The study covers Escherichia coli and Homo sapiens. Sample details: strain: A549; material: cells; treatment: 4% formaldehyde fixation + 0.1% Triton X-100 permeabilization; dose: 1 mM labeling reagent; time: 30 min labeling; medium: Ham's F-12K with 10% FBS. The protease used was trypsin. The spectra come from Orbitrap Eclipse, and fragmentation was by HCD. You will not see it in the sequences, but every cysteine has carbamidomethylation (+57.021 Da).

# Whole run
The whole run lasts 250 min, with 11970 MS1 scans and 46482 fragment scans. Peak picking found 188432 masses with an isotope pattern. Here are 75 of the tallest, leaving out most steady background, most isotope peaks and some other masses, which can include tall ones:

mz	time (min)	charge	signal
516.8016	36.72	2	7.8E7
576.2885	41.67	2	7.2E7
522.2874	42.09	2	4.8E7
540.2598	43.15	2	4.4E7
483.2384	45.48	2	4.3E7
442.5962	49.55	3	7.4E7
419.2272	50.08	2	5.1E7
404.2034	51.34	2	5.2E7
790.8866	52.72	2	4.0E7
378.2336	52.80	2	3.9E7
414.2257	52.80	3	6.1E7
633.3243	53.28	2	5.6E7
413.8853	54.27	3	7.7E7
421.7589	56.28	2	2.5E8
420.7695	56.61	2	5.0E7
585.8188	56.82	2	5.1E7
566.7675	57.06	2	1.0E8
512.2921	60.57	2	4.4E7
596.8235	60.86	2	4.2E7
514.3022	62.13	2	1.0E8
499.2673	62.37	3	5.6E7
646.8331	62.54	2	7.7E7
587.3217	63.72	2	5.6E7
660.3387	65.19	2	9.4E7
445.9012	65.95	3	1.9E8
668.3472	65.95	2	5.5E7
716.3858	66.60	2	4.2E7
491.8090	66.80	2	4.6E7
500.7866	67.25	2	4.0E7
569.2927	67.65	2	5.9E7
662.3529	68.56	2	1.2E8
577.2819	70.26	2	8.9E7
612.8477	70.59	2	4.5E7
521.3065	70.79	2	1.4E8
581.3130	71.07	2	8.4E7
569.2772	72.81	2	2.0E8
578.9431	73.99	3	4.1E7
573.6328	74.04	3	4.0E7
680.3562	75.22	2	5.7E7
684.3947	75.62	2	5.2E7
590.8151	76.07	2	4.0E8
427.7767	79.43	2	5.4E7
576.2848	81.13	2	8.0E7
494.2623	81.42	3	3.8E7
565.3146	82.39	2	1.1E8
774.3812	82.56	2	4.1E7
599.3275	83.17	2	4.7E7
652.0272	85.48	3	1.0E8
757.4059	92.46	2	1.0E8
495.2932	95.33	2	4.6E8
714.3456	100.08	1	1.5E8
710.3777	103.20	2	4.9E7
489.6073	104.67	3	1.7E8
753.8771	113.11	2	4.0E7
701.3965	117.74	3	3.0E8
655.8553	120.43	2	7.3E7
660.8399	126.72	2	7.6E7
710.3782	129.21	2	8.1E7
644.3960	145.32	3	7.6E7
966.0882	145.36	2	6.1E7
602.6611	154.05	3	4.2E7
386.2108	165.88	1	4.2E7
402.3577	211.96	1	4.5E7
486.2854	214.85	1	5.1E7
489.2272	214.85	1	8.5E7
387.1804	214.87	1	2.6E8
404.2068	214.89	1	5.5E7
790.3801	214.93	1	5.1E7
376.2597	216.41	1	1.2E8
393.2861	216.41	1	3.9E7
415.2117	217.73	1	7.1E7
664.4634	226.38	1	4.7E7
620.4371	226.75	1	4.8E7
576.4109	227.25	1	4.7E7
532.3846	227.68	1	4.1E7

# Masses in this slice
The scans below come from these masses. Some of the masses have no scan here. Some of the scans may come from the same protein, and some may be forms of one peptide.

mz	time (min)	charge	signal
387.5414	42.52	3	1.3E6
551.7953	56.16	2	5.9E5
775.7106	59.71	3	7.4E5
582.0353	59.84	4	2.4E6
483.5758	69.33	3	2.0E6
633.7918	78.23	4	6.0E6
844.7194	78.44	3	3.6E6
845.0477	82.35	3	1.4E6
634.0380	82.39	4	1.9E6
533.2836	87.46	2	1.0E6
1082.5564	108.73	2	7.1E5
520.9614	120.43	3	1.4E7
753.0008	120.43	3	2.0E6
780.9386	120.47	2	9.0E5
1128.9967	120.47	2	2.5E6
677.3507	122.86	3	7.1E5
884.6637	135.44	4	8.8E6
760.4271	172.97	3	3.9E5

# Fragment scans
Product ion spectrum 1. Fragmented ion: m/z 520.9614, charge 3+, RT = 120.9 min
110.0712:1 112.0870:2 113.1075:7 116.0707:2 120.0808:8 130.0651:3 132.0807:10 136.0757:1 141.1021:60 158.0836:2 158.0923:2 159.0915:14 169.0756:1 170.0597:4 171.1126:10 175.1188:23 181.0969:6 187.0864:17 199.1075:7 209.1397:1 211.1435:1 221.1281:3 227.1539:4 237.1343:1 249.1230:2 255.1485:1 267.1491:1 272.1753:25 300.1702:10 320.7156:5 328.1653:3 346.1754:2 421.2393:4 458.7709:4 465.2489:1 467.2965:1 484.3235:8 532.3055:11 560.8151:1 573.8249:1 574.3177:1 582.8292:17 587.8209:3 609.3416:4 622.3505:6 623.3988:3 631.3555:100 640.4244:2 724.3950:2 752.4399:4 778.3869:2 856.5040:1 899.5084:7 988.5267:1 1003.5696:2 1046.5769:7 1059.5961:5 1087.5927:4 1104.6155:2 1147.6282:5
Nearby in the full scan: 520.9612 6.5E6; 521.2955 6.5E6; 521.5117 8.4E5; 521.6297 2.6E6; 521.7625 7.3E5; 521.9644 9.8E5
Ion assignments: 175.1188 -> y1 +R, 484.3235 -> y4 +PLV, 640.4244 -> y5 +R, 320.7156 -> y5++, 458.7709 -> y7++ +FE, 532.3055 -> y8++ +F, 582.8292 -> y9++ +T, 631.3555 -> y10++ +P, 421.2393 -> y10+++, 724.3950 -> y11++ +W, 300.1702 -> b2 +LW, 158.0923 -> y1-NH3, 467.2965 -> y4-NH3, 623.3988 -> y5-NH3, 752.4399 -> y6-NH3, 899.5084 -> y7-NH3, 1046.5769 -> y8-NH3, 1147.6282 -> y9-NH3, 573.8249 -> y9-H2O++, 574.3177 -> y9-NH3++, 622.3505 -> y10-H2O++, 272.1753 -> a2, 171.1126 -> int PT-CO, 181.0969 -> int PT-H2O, 199.1075 -> int PT, 211.1435 -> int PL, 221.1281 -> int TF-CO, 249.1230 -> int TF, 328.1653 -> int PTF-H2O, 346.1754 -> int PTF, 778.3869 -> int PTFFER, 112.0870 -> R-NH3 immonium, 120.0808 -> F immonium, 159.0915 -> W immonium
Call: LWPTFFERPLVR
Confidence in the match: near certain, 99%
Protein: Aldo-keto reductase family 1 member B10 (AKR1B10, O60218)

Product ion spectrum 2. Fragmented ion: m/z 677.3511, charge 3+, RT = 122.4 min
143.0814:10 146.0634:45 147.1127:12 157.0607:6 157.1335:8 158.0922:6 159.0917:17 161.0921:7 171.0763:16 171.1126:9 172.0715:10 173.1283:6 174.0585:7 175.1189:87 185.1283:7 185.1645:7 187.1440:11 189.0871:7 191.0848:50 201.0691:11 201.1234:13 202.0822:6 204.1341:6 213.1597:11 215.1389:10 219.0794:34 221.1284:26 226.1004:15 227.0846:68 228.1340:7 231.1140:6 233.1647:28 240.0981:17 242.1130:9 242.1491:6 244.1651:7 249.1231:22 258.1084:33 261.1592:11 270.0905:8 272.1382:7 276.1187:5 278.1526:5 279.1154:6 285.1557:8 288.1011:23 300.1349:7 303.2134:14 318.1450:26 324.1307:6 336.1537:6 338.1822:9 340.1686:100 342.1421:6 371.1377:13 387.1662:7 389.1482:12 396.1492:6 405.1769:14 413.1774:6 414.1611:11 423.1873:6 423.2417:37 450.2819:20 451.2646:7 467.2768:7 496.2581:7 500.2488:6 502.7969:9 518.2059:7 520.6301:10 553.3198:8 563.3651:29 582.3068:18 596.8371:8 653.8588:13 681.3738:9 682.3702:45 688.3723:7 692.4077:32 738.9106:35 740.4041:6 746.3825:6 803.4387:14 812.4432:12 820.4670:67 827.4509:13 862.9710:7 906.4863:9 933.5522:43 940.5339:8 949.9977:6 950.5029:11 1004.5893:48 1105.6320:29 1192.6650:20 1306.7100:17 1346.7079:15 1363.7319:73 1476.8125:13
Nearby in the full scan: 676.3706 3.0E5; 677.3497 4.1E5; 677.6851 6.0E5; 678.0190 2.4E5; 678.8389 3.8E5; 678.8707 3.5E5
Ion assignments: 175.1189 -> y1 +R, 303.2134 -> y2 +K, 450.2819 -> y3 +F, 563.3651 -> y4 +L, 692.4077 -> y5 +E, 820.4670 -> y6 +Q, 933.5522 -> y7 +I, 467.2768 -> y7++, 1004.5893 -> y8 +A, 502.7969 -> y8++, 1105.6320 -> y9 +T, 553.3198 -> y9++, 1192.6650 -> y10 +S, 596.8371 -> y10++, 1306.7100 -> y11 +N, 653.8588 -> y11++, 1363.7319 -> y12 +G, 682.3702 -> y12++, 1476.8125 -> y13 +I, 738.9106 -> y13++, 812.4432 -> y14++ +F, 862.9710 -> y15++ +T, 906.4863 -> y16++ +S, 949.9977 -> y17++ +S, 219.0794 -> b2 +MS, 158.0922 -> y1-NH3, 803.4387 -> y6-NH3, 1346.7079 -> y12-NH3, 201.0691 -> b2-H2O, 288.1011 -> b3-H2O, 389.1482 -> b4-H2O, 191.0848 -> a2, 157.1335 -> int AI-CO, 161.0921 -> int ST-CO, 171.0763 -> int ST-H2O, 171.1126 -> int IG, 172.0715 -> int GN, 185.1283 -> int AI, 189.0871 -> int ST, 202.0822 -> int NS, 221.1284 -> int TF-CO, 231.1140 -> int TF-H2O, 233.1647 -> int FI-CO, 240.0981 -> int QE-H2O, 242.1491 -> int IQ, 249.1231 -> int TF, 258.1084 -> int QE, 261.1592 -> int FI, 276.1187 -> int SST, 285.1557 -> int IGN, 318.1450 -> int STF-H2O, 336.1537 -> int STF, 423.1873 -> int SSTF, 950.5029 -> y17++ isotope
Call: MSSTFIGNSTAIQELFKR
Confidence in the match: near certain, 98%
Protein: Tubulin beta-3 chain (TUBB3, Q13509)

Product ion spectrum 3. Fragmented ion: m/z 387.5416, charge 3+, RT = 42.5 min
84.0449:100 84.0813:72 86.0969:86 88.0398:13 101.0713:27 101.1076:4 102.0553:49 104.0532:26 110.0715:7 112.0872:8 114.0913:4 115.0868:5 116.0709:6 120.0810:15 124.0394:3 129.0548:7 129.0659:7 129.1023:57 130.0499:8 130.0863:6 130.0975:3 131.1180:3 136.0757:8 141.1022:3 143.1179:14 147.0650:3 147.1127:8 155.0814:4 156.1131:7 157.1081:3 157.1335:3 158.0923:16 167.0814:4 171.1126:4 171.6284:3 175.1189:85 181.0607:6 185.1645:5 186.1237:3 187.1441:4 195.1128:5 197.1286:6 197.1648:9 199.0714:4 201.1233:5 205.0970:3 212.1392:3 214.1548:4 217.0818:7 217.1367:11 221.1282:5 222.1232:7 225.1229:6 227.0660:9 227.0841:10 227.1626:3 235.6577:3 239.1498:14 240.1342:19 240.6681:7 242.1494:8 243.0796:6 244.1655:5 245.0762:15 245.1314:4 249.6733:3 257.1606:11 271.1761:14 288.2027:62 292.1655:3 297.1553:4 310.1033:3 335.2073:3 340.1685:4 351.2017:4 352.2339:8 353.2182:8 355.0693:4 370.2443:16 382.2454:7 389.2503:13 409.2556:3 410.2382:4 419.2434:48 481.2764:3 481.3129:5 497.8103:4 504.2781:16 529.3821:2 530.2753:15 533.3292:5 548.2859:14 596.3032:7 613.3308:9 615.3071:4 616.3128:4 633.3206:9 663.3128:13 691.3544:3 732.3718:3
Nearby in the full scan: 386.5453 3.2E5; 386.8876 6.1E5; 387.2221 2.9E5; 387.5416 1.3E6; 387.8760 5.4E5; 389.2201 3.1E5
Ion assignments: 175.1189 -> y1 +R, 288.2027 -> y2 +L, 419.2434 -> y3 +M, 548.2859 -> y4 +E, 663.3128 -> y5 +D, 257.1606 -> b2 +KQ, 370.2443 -> b3 +L, 613.3308 -> b5 +QD, 157.1081 -> y1-H2O, 158.0923 -> y1-NH3, 271.1761 -> y2-NH3, 530.2753 -> y4-H2O, 239.1498 -> b2-H2O, 240.1342 -> b2-NH3, 120.0810 -> b2-H2O++, 352.2339 -> b3-H2O, 353.2182 -> b3-NH3, 481.2764 -> b4-NH3, 596.3032 -> b5-NH3, 101.1076 -> a1, 214.1548 -> int QL-CO, 217.0818 -> int DE-CO, 217.1367 -> int ML-CO, 227.0660 -> int DE-H2O, 242.1494 -> int QL, 245.0762 -> int DE, 245.1314 -> int ML, 84.0449 -> E-H2O immonium, 84.0813 -> K-NH3 immonium, 86.0969 -> L/I immonium, 88.0398 -> D immonium, 101.0713 -> Q immonium, 102.0553 -> E immonium, 104.0532 -> M immonium, 112.0872 -> R-NH3 immonium
Call: KQLQDEMLR
Confidence in the match: near certain, 99%
Protein: Prelamin-A/C (LMNA, P02545)

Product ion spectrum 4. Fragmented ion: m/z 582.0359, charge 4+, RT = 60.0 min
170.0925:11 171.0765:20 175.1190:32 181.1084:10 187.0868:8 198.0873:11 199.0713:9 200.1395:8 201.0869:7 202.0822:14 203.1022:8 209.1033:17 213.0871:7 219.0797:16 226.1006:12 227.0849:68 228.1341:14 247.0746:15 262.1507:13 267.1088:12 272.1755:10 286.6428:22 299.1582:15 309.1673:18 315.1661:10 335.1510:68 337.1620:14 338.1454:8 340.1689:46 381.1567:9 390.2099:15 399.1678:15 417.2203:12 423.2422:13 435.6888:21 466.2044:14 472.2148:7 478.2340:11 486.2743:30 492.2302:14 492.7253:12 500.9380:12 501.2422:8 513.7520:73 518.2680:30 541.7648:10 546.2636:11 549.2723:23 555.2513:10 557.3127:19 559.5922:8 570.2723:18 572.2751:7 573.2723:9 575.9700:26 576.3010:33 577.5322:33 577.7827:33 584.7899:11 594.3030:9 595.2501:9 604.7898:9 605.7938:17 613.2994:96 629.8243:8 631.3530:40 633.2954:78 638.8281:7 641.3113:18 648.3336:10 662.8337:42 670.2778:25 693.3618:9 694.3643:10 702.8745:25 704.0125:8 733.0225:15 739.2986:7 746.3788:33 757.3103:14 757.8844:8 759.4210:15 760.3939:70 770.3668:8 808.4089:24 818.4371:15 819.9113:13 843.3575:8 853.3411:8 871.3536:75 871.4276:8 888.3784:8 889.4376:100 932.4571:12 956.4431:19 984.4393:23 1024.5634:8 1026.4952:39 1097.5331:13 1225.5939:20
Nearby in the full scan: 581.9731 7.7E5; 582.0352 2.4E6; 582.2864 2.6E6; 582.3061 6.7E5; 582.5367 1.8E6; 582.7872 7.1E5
Ion assignments: 175.1190 -> y1 +R, 262.1507 -> y2 +S, 390.2099 -> y3 +Q, 518.2680 -> y4 +Q, 631.3530 -> y5 +L, 760.3939 -> y6 +E, 889.4376 -> y7 +E, 1026.4952 -> y8 +H, 513.7520 -> y8++, 1097.5331 -> y9 +A, 549.2723 -> y9++, 584.7899 -> y10++ +A, 1225.5939 -> y11 +G, 613.2994 -> y11++, 662.8337 -> y12++ +V, 819.9113 -> y15++ +SNL, 704.0125 -> y19+++, 733.0225 -> y20+++ +S, 572.2751 -> b5, 286.6428 -> b5++, 888.3784 -> b8 +N[+0.9840]SN, 871.4276 -> y7-H2O, 604.7898 -> y11-NH3++, 198.0873 -> b2-H2O, 199.0713 -> b2-NH3, 555.2513 -> b5-NH3, 670.2778 -> b6-NH3, 335.1510 -> b6-H2O++, 757.3103 -> b7-NH3, 871.3536 -> b8-NH3, 435.6888 -> b8-H2O++, 984.4393 -> b9-NH3, 492.2302 -> b9-H2O++, 492.7253 -> b9-NH3++, 541.7648 -> b10-H2O++, 570.2723 -> b11-H2O++, 605.7938 -> b12-H2O++, 641.3113 -> b13-H2O++, 577.5322 -> precursor-H2O++++, 577.7827 -> precursor-NH3++++, 181.1084 -> int AH-CO, 200.1395 -> int NL-CO, 201.0869 -> int AE, 202.0822 -> int SN, 209.1033 -> int AH, 228.1341 -> int NL, 267.1088 -> int HE, 315.1661 -> int SNL, 337.1620 -> int GAAH, 338.1454 -> int AHE, 472.2148 -> int AERN[+0.9840]
Call: QSAERN[+0.9840]SNLVGAAHEELQQSR
Confidence in the match: toss-up, 60%
Not ruled out: QSAER[+0.9840]NSNLVGAAHEELQQSR (long shot, 35%)
These differ only in where the modification sits.
Protein: Prelamin-A/C (LMNA, P02545)

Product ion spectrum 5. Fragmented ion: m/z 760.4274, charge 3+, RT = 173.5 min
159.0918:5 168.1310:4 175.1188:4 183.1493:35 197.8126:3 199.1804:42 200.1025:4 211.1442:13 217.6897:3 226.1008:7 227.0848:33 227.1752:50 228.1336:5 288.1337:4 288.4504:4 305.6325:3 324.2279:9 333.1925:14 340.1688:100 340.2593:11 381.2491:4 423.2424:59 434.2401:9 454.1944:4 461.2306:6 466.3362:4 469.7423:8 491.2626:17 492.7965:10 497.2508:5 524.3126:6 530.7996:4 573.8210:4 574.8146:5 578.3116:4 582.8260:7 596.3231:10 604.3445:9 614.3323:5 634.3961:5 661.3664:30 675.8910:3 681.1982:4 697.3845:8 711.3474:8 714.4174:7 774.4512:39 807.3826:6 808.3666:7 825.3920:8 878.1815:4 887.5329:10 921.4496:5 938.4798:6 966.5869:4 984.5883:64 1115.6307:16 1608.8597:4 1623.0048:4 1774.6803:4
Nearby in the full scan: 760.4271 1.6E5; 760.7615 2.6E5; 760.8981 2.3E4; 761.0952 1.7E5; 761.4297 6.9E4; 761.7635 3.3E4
Ion assignments: 333.1925 -> y2 +WK, 434.2401 -> y3 +T, 491.2626 -> y4 +G, 604.3445 -> y5 +L, 159.0918 -> W immonium
Call: ATFVELSTKAKMPIVGLGTWK picked at isotope +2
Confidence in the match: likely, 65%
Not ruled out: none of these (long shot, 35%)
Protein: Aldo-keto reductase family 1 member B10 (AKR1B10, O60218), if the peptide is right

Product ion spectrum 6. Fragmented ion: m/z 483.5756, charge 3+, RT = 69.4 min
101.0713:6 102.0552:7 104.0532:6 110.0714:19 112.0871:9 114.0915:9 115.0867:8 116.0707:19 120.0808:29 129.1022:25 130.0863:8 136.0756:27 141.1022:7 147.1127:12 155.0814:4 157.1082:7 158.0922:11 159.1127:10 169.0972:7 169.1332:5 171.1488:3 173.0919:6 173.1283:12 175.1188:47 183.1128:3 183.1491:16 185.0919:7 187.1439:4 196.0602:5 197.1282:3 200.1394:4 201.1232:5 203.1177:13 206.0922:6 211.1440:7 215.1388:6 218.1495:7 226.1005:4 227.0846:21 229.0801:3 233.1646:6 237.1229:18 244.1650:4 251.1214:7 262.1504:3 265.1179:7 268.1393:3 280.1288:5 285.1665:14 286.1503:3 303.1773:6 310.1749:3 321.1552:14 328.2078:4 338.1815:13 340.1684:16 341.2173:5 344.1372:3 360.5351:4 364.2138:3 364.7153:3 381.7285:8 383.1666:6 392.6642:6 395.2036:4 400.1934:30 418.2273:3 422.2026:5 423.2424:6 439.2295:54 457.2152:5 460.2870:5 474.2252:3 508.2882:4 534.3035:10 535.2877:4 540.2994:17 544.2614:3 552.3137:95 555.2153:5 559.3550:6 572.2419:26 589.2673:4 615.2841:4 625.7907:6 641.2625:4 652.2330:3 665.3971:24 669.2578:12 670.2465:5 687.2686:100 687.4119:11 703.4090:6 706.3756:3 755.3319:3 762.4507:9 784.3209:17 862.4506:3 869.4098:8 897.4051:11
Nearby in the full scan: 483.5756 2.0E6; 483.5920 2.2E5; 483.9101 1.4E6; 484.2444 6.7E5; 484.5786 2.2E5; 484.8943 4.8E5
Ion assignments: 175.1188 -> y1 +R, 338.1815 -> y2 +Y, 439.2295 -> y3 +T, 552.3137 -> y4 +L, 665.3971 -> y5 +L, 762.4507 -> y6 +P, 381.7285 -> y6++, 285.1665 -> b2 +RQ, 400.1934 -> b3 +N[+0.9840], 457.2152 -> b4 +G, 572.2419 -> b5 +D, 687.2686 -> b6 +D, 344.1372 -> b6++, 784.3209 -> b7 +P, 392.6642 -> b7++, 897.4051 -> b8 +L, 157.1082 -> y1-H2O, 158.0922 -> y1-NH3, 321.1552 -> y2-NH3, 422.2026 -> y3-NH3, 534.3035 -> y4-H2O, 535.2877 -> y4-NH3, 268.1393 -> b2-NH3, 383.1666 -> b3-NH3, 555.2153 -> b5-NH3, 669.2578 -> b6-H2O, 670.2465 -> b6-NH3, 869.4098 -> a8, 183.1491 -> int PL-CO, 187.1439 -> int LT-CO, 197.1282 -> int LT-H2O, 211.1440 -> int PL, 215.1388 -> int LT, 237.1229 -> int TY-CO, 265.1179 -> int TY, 101.0713 -> Q immonium, 112.0871 -> R-NH3 immonium, 136.0756 -> Y immonium
Call: RQN[+0.9840]GDDPLLTYR
Confidence in the match: near certain, 99%
Protein: Prelamin-A/C (LMNA, P02545)

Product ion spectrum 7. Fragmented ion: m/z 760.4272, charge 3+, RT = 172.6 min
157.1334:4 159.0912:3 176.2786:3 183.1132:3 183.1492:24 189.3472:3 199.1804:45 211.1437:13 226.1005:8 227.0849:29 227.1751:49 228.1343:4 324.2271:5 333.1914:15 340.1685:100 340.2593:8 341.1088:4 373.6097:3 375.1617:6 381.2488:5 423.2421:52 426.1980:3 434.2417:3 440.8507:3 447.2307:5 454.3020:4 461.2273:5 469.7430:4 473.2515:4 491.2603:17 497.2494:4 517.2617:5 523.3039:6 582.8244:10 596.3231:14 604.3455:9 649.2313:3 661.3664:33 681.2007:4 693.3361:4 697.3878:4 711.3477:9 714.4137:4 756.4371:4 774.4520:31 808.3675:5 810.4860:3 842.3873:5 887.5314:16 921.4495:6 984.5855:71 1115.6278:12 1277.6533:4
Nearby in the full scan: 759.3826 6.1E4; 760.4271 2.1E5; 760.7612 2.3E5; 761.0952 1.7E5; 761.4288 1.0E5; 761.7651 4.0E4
Ion assignments: 333.1914 -> y2 +WK, 434.2417 -> y3 +T, 491.2603 -> y4 +G, 604.3455 -> y5 +L, 661.3664 -> b6, 473.2515 -> y4-H2O, 756.4371 -> y14-H2O++, 159.0912 -> W immonium
Call: ATFVELSTKAKMPIVGLGTWK picked at isotope +2
Confidence in the match: toss-up, 60%
Not ruled out: none of these (toss-up, 40%)
Protein: Aldo-keto reductase family 1 member B10 (AKR1B10, O60218), if the peptide is right

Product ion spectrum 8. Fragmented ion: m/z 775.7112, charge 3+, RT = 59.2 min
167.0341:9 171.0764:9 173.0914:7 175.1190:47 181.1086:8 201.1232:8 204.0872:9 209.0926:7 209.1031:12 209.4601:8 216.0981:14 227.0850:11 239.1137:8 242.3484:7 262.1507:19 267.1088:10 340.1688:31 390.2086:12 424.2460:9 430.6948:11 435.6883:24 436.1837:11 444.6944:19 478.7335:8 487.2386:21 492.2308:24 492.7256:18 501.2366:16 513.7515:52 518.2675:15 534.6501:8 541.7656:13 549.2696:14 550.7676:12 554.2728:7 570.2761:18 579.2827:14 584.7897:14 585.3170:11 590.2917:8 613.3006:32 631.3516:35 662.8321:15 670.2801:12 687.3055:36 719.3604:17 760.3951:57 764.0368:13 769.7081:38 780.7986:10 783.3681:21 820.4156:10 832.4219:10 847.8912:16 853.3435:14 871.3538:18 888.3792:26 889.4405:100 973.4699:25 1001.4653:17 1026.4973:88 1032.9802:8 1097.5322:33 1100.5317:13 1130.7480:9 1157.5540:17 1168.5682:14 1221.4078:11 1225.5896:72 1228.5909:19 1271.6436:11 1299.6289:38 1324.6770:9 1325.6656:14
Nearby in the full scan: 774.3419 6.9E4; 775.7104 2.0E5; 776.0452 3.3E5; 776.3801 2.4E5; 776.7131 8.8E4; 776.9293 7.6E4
Ion assignments: 175.1190 -> y1 +R, 262.1507 -> y2 +S, 390.2086 -> y3 +Q, 518.2675 -> y4 +Q, 631.3516 -> y5 +L, 760.3951 -> y6 +E, 889.4405 -> y7 +E, 1026.4973 -> y8 +H, 513.7515 -> y8++, 1097.5322 -> y9 +A, 549.2696 -> y9++, 1168.5682 -> y10 +A, 584.7897 -> y10++, 1225.5896 -> y11 +G, 613.3006 -> y11++, 662.8321 -> y12++ +V, 216.0981 -> b2 +QS, 687.3055 -> b6, 888.3792 -> b8 +SN, 444.6944 -> b8++, 1001.4653 -> b9 +L, 501.2366 -> b9++, 1100.5317 -> b10 +V, 550.7676 -> b10++, 1157.5540 -> b11 +G, 579.2827 -> b11++, 1228.5909 -> b12 +A, 1299.6289 -> b13 +A, 783.3681 -> b15++ +HE, 847.8912 -> b16++ +E, 554.2728 -> b5-H2O, 670.2801 -> b6-NH3, 871.3538 -> b8-NH3, 435.6883 -> b8-H2O++, 436.1837 -> b8-NH3++, 492.2308 -> b9-H2O++, 492.7256 -> b9-NH3++, 541.7656 -> b10-H2O++, 570.2761 -> b11-H2O++, 973.4699 -> a9, 769.7081 -> precursor-H2O+++, 181.1086 -> int AH-CO, 209.1031 -> int AH, 239.1137 -> int HE-CO, 267.1088 -> int HE
Call: QSAERN[+0.9840]SNLVGAAHEELQQSR
Confidence in the match: very likely, 90%
Not ruled out: QSAERNSN[+0.9840]LVGAAHEELQQSR (long shot, 5%)
These differ only in where the modification sits.
Protein: Prelamin-A/C (LMNA, P02545)

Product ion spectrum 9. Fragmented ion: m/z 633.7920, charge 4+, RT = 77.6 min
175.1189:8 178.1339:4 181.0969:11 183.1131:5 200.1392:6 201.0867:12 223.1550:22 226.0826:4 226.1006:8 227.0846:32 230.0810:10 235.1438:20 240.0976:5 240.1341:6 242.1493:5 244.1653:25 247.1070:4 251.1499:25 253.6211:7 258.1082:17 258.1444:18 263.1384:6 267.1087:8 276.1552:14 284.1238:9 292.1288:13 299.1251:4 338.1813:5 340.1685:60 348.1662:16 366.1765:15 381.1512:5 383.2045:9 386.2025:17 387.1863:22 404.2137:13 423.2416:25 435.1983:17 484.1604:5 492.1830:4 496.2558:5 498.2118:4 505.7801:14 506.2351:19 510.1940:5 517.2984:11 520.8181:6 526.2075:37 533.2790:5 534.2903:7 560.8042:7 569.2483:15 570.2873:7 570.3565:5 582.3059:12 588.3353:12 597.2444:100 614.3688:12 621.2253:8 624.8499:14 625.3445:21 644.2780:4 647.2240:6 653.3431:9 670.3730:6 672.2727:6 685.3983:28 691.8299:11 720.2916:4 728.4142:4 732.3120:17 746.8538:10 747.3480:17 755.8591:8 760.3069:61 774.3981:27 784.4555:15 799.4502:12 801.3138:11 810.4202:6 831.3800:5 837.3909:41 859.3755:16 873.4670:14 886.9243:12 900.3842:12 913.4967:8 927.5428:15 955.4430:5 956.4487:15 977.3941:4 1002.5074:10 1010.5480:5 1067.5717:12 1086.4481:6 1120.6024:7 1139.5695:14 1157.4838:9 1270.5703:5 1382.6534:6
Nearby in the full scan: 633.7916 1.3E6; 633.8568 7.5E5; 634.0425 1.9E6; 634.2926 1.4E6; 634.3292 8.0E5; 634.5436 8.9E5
Ion assignments: 276.1552 -> y2 +EK, 404.2137 -> y3 +Q, 517.2984 -> y4 +I, 588.3353 -> y5 +A, 774.3981 -> y7 +GE, 873.4670 -> y8 +V, 1002.5074 -> y9 +E, 1139.5695 -> y10 +H, 570.2873 -> y10++, 1382.6534 -> y12 +NE, 691.8299 -> y12++, 755.8591 -> y13++ +Q, 837.3909 -> y14++ +Y, 886.9243 -> y15++ +V, 251.1499 -> b2 +HI, 366.1765 -> b3 +D, 526.2075 -> b4 +C, 597.2444 -> b5 +A, 299.1251 -> b5++, 760.3069 -> b6 +Y, 859.3755 -> b7 +V, 258.1444 -> y2-H2O, 386.2025 -> y3-H2O, 387.1863 -> y3-NH3, 746.8538 -> y13-H2O++, 747.3480 -> y13-NH3++, 348.1662 -> b3-H2O, 223.1550 -> a2, 338.1813 -> a3, 498.2118 -> a4, 569.2483 -> a5, 732.3120 -> a6, 831.3800 -> a7, 201.0867 -> int EA, 235.1438 -> int YV-CO, 240.0976 -> int QE-H2O, 242.1493 -> int IQ, 258.1082 -> int QE, 263.1384 -> int YV, 267.1087 -> int EH, 292.1288 -> int YQ, 381.1512 -> int NEH, 510.1940 -> int NEHE
Call: HIDCAYVYQNEHEVGEAIQEK
Confidence in the match: near certain, 99%
Protein: Aldo-keto reductase family 1 member B10 (AKR1B10, O60218)

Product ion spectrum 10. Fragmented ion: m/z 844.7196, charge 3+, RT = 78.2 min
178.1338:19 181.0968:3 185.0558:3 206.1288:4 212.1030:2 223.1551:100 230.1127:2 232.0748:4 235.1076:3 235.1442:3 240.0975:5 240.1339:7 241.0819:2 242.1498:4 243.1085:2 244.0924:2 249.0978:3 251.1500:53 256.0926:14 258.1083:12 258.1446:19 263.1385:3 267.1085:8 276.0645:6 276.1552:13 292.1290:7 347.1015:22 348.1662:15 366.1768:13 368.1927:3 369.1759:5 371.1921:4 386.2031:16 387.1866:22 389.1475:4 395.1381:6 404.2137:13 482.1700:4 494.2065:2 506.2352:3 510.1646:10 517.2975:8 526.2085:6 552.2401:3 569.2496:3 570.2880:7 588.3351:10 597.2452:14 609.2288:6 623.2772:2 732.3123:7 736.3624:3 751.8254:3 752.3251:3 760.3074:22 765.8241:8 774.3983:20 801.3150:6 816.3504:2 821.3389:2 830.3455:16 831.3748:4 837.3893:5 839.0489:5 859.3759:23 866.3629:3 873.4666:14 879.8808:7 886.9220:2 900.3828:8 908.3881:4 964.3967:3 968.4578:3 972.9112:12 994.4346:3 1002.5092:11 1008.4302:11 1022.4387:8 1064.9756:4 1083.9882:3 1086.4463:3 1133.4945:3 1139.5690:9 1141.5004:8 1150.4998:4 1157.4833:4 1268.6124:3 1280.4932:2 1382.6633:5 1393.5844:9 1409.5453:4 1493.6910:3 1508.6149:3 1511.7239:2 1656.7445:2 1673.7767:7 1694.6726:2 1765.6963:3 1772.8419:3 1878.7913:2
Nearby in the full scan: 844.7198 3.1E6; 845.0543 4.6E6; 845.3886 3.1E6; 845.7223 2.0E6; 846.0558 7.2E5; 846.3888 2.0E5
Same neutral mass as scan 9, at another charge. The peaks in common include that scan's y7, y8, y9, y10, y10++, y12, y14++ and y15++.
Ion assignments: 276.1552 -> y2 +EK, 404.2137 -> y3 +Q, 517.2975 -> y4 +I, 588.3351 -> y5 +A, 774.3983 -> y7 +GE, 873.4666 -> y8 +V, 1002.5092 -> y9 +E, 1139.5690 -> y10 +H, 570.2880 -> y10++, 1268.6124 -> y11 +E, 1382.6633 -> y12 +N, 1673.7767 -> y14 +YQ, 837.3893 -> y14++, 1772.8419 -> y15 +V, 886.9220 -> y15++, 968.4578 -> y16++ +Y, 1083.9882 -> y18++ +CA, 1141.5004 -> y19++ +D, 251.1500 -> b2 +HI, 366.1768 -> b3 +D, 526.2085 -> b4 +C, 597.2452 -> b5 +A, 760.3074 -> b6 +Y, 859.3759 -> b7 +V, 1022.4387 -> b8 +Y, 1150.4998 -> b9 +Q, 1393.5844 -> b11 +NE, 765.8241 -> b12++ +H, 830.3455 -> b13++ +E, 879.8808 -> b14++ +V, 908.3881 -> b15++ +G, 972.9112 -> b16++ +E, 1008.4302 -> b17++ +A, 1064.9756 -> b18++ +I, 258.1446 -> y2-H2O, 386.2031 -> y3-H2O, 387.1866 -> y3-NH3, 1493.6910 -> y13-NH3, 1656.7445 -> y14-NH3, 348.1662 -> b3-H2O, 821.3389 -> b13-H2O++, 964.3967 -> b16-NH3++, 223.1551 -> a2, 569.2496 -> a5, 732.3123 -> a6, 839.0489 -> precursor-NH3+++, 230.1127 -> int QE-CO, 232.0748 -> int CA, 235.1076 -> int AY, 235.1442 -> int YV-CO, 240.0975 -> int QE-H2O, 242.1498 -> int IQ, 243.1085 -> int QN, 244.0924 -> int NE, 249.0978 -> int EH-H2O, 258.1083 -> int QE, 263.1385 -> int YV, 267.1085 -> int EH, 276.0645 -> int DC, 292.1290 -> int YQ, 347.1015 -> int DCA, 371.1921 -> int IQE, 389.1475 -> int IDC, 395.1381 -> int CAY, 494.2065 -> int CAYV, 510.1646 -> int DCAY
Call: HIDCAYVYQNEHEVGEAIQEK
Confidence in the match: near certain, 99%
Protein: Aldo-keto reductase family 1 member B10 (AKR1B10, O60218)

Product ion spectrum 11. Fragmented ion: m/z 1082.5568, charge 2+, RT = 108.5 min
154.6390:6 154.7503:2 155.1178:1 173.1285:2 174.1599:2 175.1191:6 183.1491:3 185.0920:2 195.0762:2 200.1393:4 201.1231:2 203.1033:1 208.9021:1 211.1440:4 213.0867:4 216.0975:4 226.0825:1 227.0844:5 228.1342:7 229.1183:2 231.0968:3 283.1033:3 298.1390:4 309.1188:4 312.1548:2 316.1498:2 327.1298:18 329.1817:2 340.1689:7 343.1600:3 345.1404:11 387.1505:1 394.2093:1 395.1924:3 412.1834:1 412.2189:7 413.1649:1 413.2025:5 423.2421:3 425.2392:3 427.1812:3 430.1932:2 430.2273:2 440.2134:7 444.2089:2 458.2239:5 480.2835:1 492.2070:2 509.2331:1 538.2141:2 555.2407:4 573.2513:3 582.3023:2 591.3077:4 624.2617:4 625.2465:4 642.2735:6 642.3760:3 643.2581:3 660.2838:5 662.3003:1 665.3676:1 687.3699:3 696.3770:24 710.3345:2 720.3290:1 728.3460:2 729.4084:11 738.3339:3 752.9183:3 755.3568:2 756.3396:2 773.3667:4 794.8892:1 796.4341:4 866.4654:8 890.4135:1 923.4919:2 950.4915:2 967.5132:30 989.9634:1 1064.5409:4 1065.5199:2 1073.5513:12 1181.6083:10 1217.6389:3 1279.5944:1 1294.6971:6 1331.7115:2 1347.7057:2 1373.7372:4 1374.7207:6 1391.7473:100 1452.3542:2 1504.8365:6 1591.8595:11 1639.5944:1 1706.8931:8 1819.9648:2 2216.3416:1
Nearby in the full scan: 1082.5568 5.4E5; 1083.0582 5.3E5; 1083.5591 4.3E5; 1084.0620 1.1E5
Ion assignments: no ion series assigned
Call: no reliable match

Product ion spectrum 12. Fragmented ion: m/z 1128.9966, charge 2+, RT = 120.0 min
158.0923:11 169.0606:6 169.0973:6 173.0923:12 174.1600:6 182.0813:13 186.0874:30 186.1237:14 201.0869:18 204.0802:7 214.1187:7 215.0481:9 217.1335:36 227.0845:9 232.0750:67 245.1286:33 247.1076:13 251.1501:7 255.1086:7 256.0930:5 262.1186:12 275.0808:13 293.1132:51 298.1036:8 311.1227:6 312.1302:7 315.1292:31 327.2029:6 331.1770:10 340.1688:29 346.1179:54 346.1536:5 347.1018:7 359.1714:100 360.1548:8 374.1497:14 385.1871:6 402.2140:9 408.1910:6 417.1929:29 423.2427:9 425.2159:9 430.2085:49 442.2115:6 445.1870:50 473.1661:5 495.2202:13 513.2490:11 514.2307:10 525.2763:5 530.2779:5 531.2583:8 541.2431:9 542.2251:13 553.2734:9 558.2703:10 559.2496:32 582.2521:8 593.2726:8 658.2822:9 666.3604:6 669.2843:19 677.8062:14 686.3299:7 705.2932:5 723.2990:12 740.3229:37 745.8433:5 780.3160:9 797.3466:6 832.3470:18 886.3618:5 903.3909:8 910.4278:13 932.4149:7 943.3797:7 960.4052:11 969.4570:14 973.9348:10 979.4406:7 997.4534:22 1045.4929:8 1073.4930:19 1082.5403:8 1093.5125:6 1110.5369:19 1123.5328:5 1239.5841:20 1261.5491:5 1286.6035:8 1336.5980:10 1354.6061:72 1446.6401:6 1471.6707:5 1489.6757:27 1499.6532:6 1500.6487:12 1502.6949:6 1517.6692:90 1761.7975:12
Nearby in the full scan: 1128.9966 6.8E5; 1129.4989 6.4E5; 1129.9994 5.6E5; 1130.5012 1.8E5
Ion assignments: 182.0813 -> y1 +Y, 311.1227 -> y2 +E, 740.3229 -> y6, 903.3909 -> y7 +Y, 232.0750 -> b2 +AC, 346.1179 -> b3 +N, 445.1870 -> b4 +V, 558.2703 -> b5 +L, 686.3299 -> b6 +Q, 997.4534 -> b9 +SSH, 1110.5369 -> b10 +L, 1239.5841 -> b11 +E, 1354.6061 -> b12 +D, 677.8062 -> b12++, 1517.6692 -> b13 +Y, 1761.7975 -> b15 +PF, 973.9348 -> b17++ +NA, 293.1132 -> y2-H2O, 723.2990 -> y6-NH3, 886.3618 -> y7-NH3, 541.2431 -> b5-NH3, 979.4406 -> b9-H2O, 1093.5125 -> b10-NH3, 1336.5980 -> b12-H2O, 1499.6532 -> b13-H2O, 1500.6487 -> b13-NH3, 204.0802 -> a2, 417.1929 -> a4, 530.2779 -> a5, 969.4570 -> a9, 1082.5403 -> a10, 1489.6757 -> a13, 158.0923 -> int NA-CO, 173.0923 -> int AE-CO, 186.0874 -> int NA, 186.1237 -> int NV-CO, 201.0869 -> int AE, 214.1187 -> int NV, 217.1335 -> int PF-CO, 245.1286 -> int PF, 251.1501 -> int HL, 262.1186 -> int FN, 275.0808 -> int CN, 312.1302 -> int SSH, 315.1292 -> int NAE, 327.2029 -> int NVL, 359.1714 -> int PFN, 374.1497 -> int CNV, 408.1910 -> int YPF, 425.2159 -> int SSHL, 430.2085 -> int PFNA, 495.2202 -> int HLED, 559.2496 -> int PFNAE
Call: ACNVLQSSHLEDYPFNAEY
Confidence in the match: near certain, 99%
Protein: Aldo-keto reductase family 1 member B10 (AKR1B10, O60218)

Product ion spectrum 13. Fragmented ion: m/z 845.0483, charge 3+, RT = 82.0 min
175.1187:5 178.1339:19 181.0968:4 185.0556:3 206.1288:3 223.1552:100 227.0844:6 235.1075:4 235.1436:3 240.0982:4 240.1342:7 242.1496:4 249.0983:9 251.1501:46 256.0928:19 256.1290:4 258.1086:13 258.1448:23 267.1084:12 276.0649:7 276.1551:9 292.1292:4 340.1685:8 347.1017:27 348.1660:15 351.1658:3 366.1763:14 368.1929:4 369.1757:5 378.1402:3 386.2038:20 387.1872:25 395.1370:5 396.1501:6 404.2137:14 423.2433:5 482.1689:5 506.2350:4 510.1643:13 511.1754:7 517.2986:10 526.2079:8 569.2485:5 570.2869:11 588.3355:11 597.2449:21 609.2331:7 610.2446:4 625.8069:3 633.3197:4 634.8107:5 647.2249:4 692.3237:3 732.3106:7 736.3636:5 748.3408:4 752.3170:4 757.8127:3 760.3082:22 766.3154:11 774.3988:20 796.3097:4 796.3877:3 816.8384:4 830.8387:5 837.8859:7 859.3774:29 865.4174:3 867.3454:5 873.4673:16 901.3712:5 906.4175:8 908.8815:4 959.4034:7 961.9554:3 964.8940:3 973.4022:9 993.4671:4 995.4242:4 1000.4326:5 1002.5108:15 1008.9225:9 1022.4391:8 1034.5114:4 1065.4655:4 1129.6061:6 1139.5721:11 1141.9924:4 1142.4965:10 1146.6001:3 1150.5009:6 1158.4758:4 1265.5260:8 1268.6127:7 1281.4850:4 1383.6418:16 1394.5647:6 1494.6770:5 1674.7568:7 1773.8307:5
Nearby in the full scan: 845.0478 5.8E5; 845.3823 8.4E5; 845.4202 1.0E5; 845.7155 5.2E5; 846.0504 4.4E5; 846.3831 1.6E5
Compared with scan 9, the neutral mass is about 0.98 Da heavier. Shared peaks include scan 9's y3, y4, y5, y7, y8, y9, y10 and y10++. Shifted by that mass, divided by the ion's charge: that scan's y12 to 1383.6418, y12++ to 692.3237, y14++ to 837.8859.
Ion assignments: 276.1551 -> y2 +EK, 404.2137 -> y3 +Q, 517.2986 -> y4 +I, 588.3355 -> y5 +A, 774.3988 -> y7 +GE, 873.4673 -> y8 +V, 1002.5108 -> y9 +E, 1139.5721 -> y10 +H, 570.2869 -> y10++, 1268.6127 -> y11 +E, 634.8107 -> y11++, 1383.6418 -> y12 +N[+0.9840], 692.3237 -> y12++, 1674.7568 -> y14 +YQ, 837.8859 -> y14++, 1773.8307 -> y15 +V, 1141.9924 -> y19++, 251.1501 -> b2 +HI, 366.1763 -> b3 +D, 526.2079 -> b4 +C, 597.2449 -> b5 +A, 760.3082 -> b6 +Y, 859.3774 -> b7 +V, 1022.4391 -> b8 +Y, 1150.5009 -> b9 +Q, 1265.5260 -> b10 +N[+0.9840], 1394.5647 -> b11 +E, 766.3154 -> b12++ +H, 830.8387 -> b13++ +E, 908.8815 -> b15++ +VG, 973.4022 -> b16++ +E, 1008.9225 -> b17++ +A, 1065.4655 -> b18++ +I, 258.1448 -> y2-H2O, 386.2038 -> y3-H2O, 387.1872 -> y3-NH3, 625.8069 -> y11-H2O++, 1494.6770 -> y13-NH3, 348.1660 -> b3-H2O, 964.8940 -> b16-NH3++, 223.1552 -> a2, 569.2485 -> a5, 732.3106 -> a6, 235.1075 -> int AY, 240.0982 -> int QE-H2O, 242.1496 -> int IQ, 249.0983 -> int EH-H2O, 258.1086 -> int QE, 267.1084 -> int EH, 276.0649 -> int DC, 292.1292 -> int YQ, 347.1017 -> int DCA, 378.1402 -> int EHE-H2O, 395.1370 -> int CAY, 396.1501 -> int EHE, 510.1643 -> int DCAY, 511.1754 -> int N[+0.9840]EHE
Call: HIDCAYVYQN[+0.9840]EHEVGEAIQEK
Confidence in the match: near certain, 99%
Protein: Aldo-keto reductase family 1 member B10 (AKR1B10, O60218)

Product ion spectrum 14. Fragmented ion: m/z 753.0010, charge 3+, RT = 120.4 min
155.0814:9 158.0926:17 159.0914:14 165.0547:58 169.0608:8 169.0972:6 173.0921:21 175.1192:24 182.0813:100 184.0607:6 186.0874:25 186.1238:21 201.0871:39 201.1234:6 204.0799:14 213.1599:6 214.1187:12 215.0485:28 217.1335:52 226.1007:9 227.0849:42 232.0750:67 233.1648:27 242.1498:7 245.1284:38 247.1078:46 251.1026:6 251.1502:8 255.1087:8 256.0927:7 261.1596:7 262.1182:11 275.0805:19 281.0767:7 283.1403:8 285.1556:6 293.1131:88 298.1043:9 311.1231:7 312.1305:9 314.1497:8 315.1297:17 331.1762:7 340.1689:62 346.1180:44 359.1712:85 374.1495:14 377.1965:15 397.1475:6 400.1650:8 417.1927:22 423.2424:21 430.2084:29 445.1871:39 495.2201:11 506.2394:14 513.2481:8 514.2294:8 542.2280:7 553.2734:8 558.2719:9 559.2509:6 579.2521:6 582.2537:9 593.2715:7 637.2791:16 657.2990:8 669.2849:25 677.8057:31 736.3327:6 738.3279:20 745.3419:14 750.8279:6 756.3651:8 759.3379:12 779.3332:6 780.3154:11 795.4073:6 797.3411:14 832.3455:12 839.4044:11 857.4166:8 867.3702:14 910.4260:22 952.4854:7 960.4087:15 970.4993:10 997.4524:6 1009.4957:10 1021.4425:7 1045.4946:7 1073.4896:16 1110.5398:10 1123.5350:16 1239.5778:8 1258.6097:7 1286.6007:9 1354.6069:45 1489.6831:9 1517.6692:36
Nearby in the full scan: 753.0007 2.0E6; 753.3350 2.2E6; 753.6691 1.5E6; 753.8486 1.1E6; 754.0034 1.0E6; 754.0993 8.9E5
The same neutral mass as scan 12, in a different charge state and at about the same time. The peaks in common include scan 12's b9, b10, b11, b12, b12++, b13, y1 and y2.
Ion assignments: 182.0813 -> y1 +Y, 311.1231 -> y2 +E, 232.0750 -> b2 +AC, 346.1180 -> b3 +N, 445.1871 -> b4 +V, 558.2719 -> b5 +L, 997.4524 -> b9, 1110.5398 -> b10 +L, 1239.5778 -> b11 +E, 1354.6069 -> b12 +D, 677.8057 -> b12++, 1517.6692 -> b13 +Y, 759.3379 -> b13++, 293.1131 -> y2-H2O, 750.8279 -> b13-NH3++, 204.0799 -> a2, 417.1927 -> a4, 1489.6831 -> a13, 312.1305 -> int SSH, 315.1297 -> int NAE, 359.1712 -> int PFN, 374.1495 -> int CNV, 430.2084 -> int PFNA, 495.2201 -> int HLED, 559.2509 -> int PFNAE
Call: ACNVLQSSHLEDYPFNAEY
Confidence in the match: near certain, 99%
Protein: Aldo-keto reductase family 1 member B10 (AKR1B10, O60218)

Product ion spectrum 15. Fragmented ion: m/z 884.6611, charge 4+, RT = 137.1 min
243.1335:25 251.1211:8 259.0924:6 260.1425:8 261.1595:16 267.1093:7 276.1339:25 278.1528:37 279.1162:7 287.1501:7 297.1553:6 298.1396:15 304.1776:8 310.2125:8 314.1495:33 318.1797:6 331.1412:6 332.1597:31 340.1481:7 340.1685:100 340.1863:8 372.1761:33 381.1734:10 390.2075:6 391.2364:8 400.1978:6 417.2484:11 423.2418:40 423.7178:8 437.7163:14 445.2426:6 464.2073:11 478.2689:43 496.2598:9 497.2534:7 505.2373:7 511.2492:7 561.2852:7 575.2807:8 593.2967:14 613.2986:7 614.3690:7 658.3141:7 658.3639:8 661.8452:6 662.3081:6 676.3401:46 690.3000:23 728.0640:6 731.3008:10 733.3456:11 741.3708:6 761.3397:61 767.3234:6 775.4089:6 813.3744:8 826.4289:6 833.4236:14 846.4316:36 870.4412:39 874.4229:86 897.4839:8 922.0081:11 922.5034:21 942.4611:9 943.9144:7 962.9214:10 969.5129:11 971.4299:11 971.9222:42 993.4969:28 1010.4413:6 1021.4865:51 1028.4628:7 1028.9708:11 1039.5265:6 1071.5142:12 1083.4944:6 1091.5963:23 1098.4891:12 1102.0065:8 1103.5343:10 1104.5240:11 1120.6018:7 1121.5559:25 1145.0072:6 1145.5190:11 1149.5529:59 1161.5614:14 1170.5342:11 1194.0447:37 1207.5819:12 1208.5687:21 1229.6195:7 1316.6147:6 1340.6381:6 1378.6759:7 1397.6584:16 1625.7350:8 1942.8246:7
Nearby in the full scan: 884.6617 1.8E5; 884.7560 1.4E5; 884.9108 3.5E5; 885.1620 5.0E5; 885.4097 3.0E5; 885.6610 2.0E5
Ion assignments: 278.1528 -> y2 +MK, 391.2364 -> y3 +I, 478.2689 -> y4 +S, 593.2967 -> y5 +N[+0.9840], 297.1553 -> y5++, 942.4611 -> y8 +TTF, 1071.5142 -> y9 +E, 1208.5687 -> y10 +H, 1378.6759 -> y12 +GI, 1625.7350 -> y14 +SC, 813.3744 -> y14++, 1942.8246 -> y17 +GME, 971.9222 -> y17++, 1028.4628 -> y18++ +L, 1102.0065 -> y19++ +F, 1145.5190 -> y20++ +S, 1194.0447 -> y21++ +P, 304.1776 -> b2 +FR, 464.2073 -> b3 +C, 690.3000 -> b5 +PE, 761.3397 -> b6 +A, 381.1734 -> b6++, 874.4229 -> b7 +L, 437.7163 -> b7++, 1021.4865 -> b8 +F, 511.2492 -> b8++, 1149.5529 -> b9 +Q, 575.2807 -> b9++, 260.1425 -> y2-H2O, 962.9214 -> y17-H2O++, 287.1501 -> b2-NH3, 1316.6147 -> b11-NH3, 658.3141 -> b11-H2O++, 662.3081 -> a5, 733.3456 -> a6, 846.4316 -> a7, 993.4969 -> a8, 1121.5559 -> a9, 261.1595 -> int LF, 267.1093 -> int HE, 276.1339 -> int FQ, 298.1396 -> int PEA, 314.1495 -> int PSF-H2O, 318.1797 -> int FLG, 331.1412 -> int CGI, 332.1597 -> int PSF, 445.2426 -> int PSFL, 1028.9708 -> y18++ isotope
Call: FRCPEALFQPSFLGMESCGIHETTFN[+0.9840]SIMK
Confidence in the match: near certain, 99%
Protein: Actin, cytoplasmic 2 (ACTG1, P63261) (or a close relative)

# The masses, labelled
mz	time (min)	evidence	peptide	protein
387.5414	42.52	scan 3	KQLQDEMLR	LMNA
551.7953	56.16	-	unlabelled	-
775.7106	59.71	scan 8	QSAERN[+0.9840]SNLVGAAHEELQQSR (site uncertain)	LMNA
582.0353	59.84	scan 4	QSAERN[+0.9840]SNLVGAAHEELQQSR (site uncertain)	LMNA
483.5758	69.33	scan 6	RQN[+0.9840]GDDPLLTYR	LMNA
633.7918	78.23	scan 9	HIDCAYVYQNEHEVGEAIQEK	AKR1B10
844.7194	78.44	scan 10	HIDCAYVYQNEHEVGEAIQEK	AKR1B10
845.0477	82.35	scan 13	HIDCAYVYQN[+0.9840]EHEVGEAIQEK	AKR1B10
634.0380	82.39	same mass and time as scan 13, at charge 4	HIDCAYVYQN[+0.9840]EHEVGEAIQEK	AKR1B10
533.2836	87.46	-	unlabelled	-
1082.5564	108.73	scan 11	unlabelled	-
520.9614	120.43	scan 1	LWPTFFERPLVR	AKR1B10
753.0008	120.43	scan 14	ACNVLQSSHLEDYPFNAEY	AKR1B10
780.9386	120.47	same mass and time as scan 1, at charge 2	LWPTFFERPLVR	AKR1B10
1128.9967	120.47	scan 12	ACNVLQSSHLEDYPFNAEY	AKR1B10
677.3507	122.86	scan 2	MSSTFIGNSTAIQELFKR	TUBB3
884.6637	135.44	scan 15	FRCPEALFQPSFLGMESCGIHETTFN[+0.9840]SIMK	ACTG1 (or a close relative)
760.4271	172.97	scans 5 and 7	ATFVELSTKAKMPIVGLGTWK picked at isotope +2 (uncertain)	AKR1B10, if the peptide is right

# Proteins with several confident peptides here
- Scans 1, 9, 10, 12, 13 and 14: 3 peptides of Aldo-keto reductase family 1 member B10 (AKR1B10, O60218). These scans cover residues 42-62, 79-90 and 298-316 of its 316 residues. Scans 5 and 7 may belong here too.
- Scans 3, 4, 6 and 8: 3 peptides of Prelamin-A/C (LMNA, P02545). These scans cover residues 181-189, 276-296 and 471-482 of its 664 residues.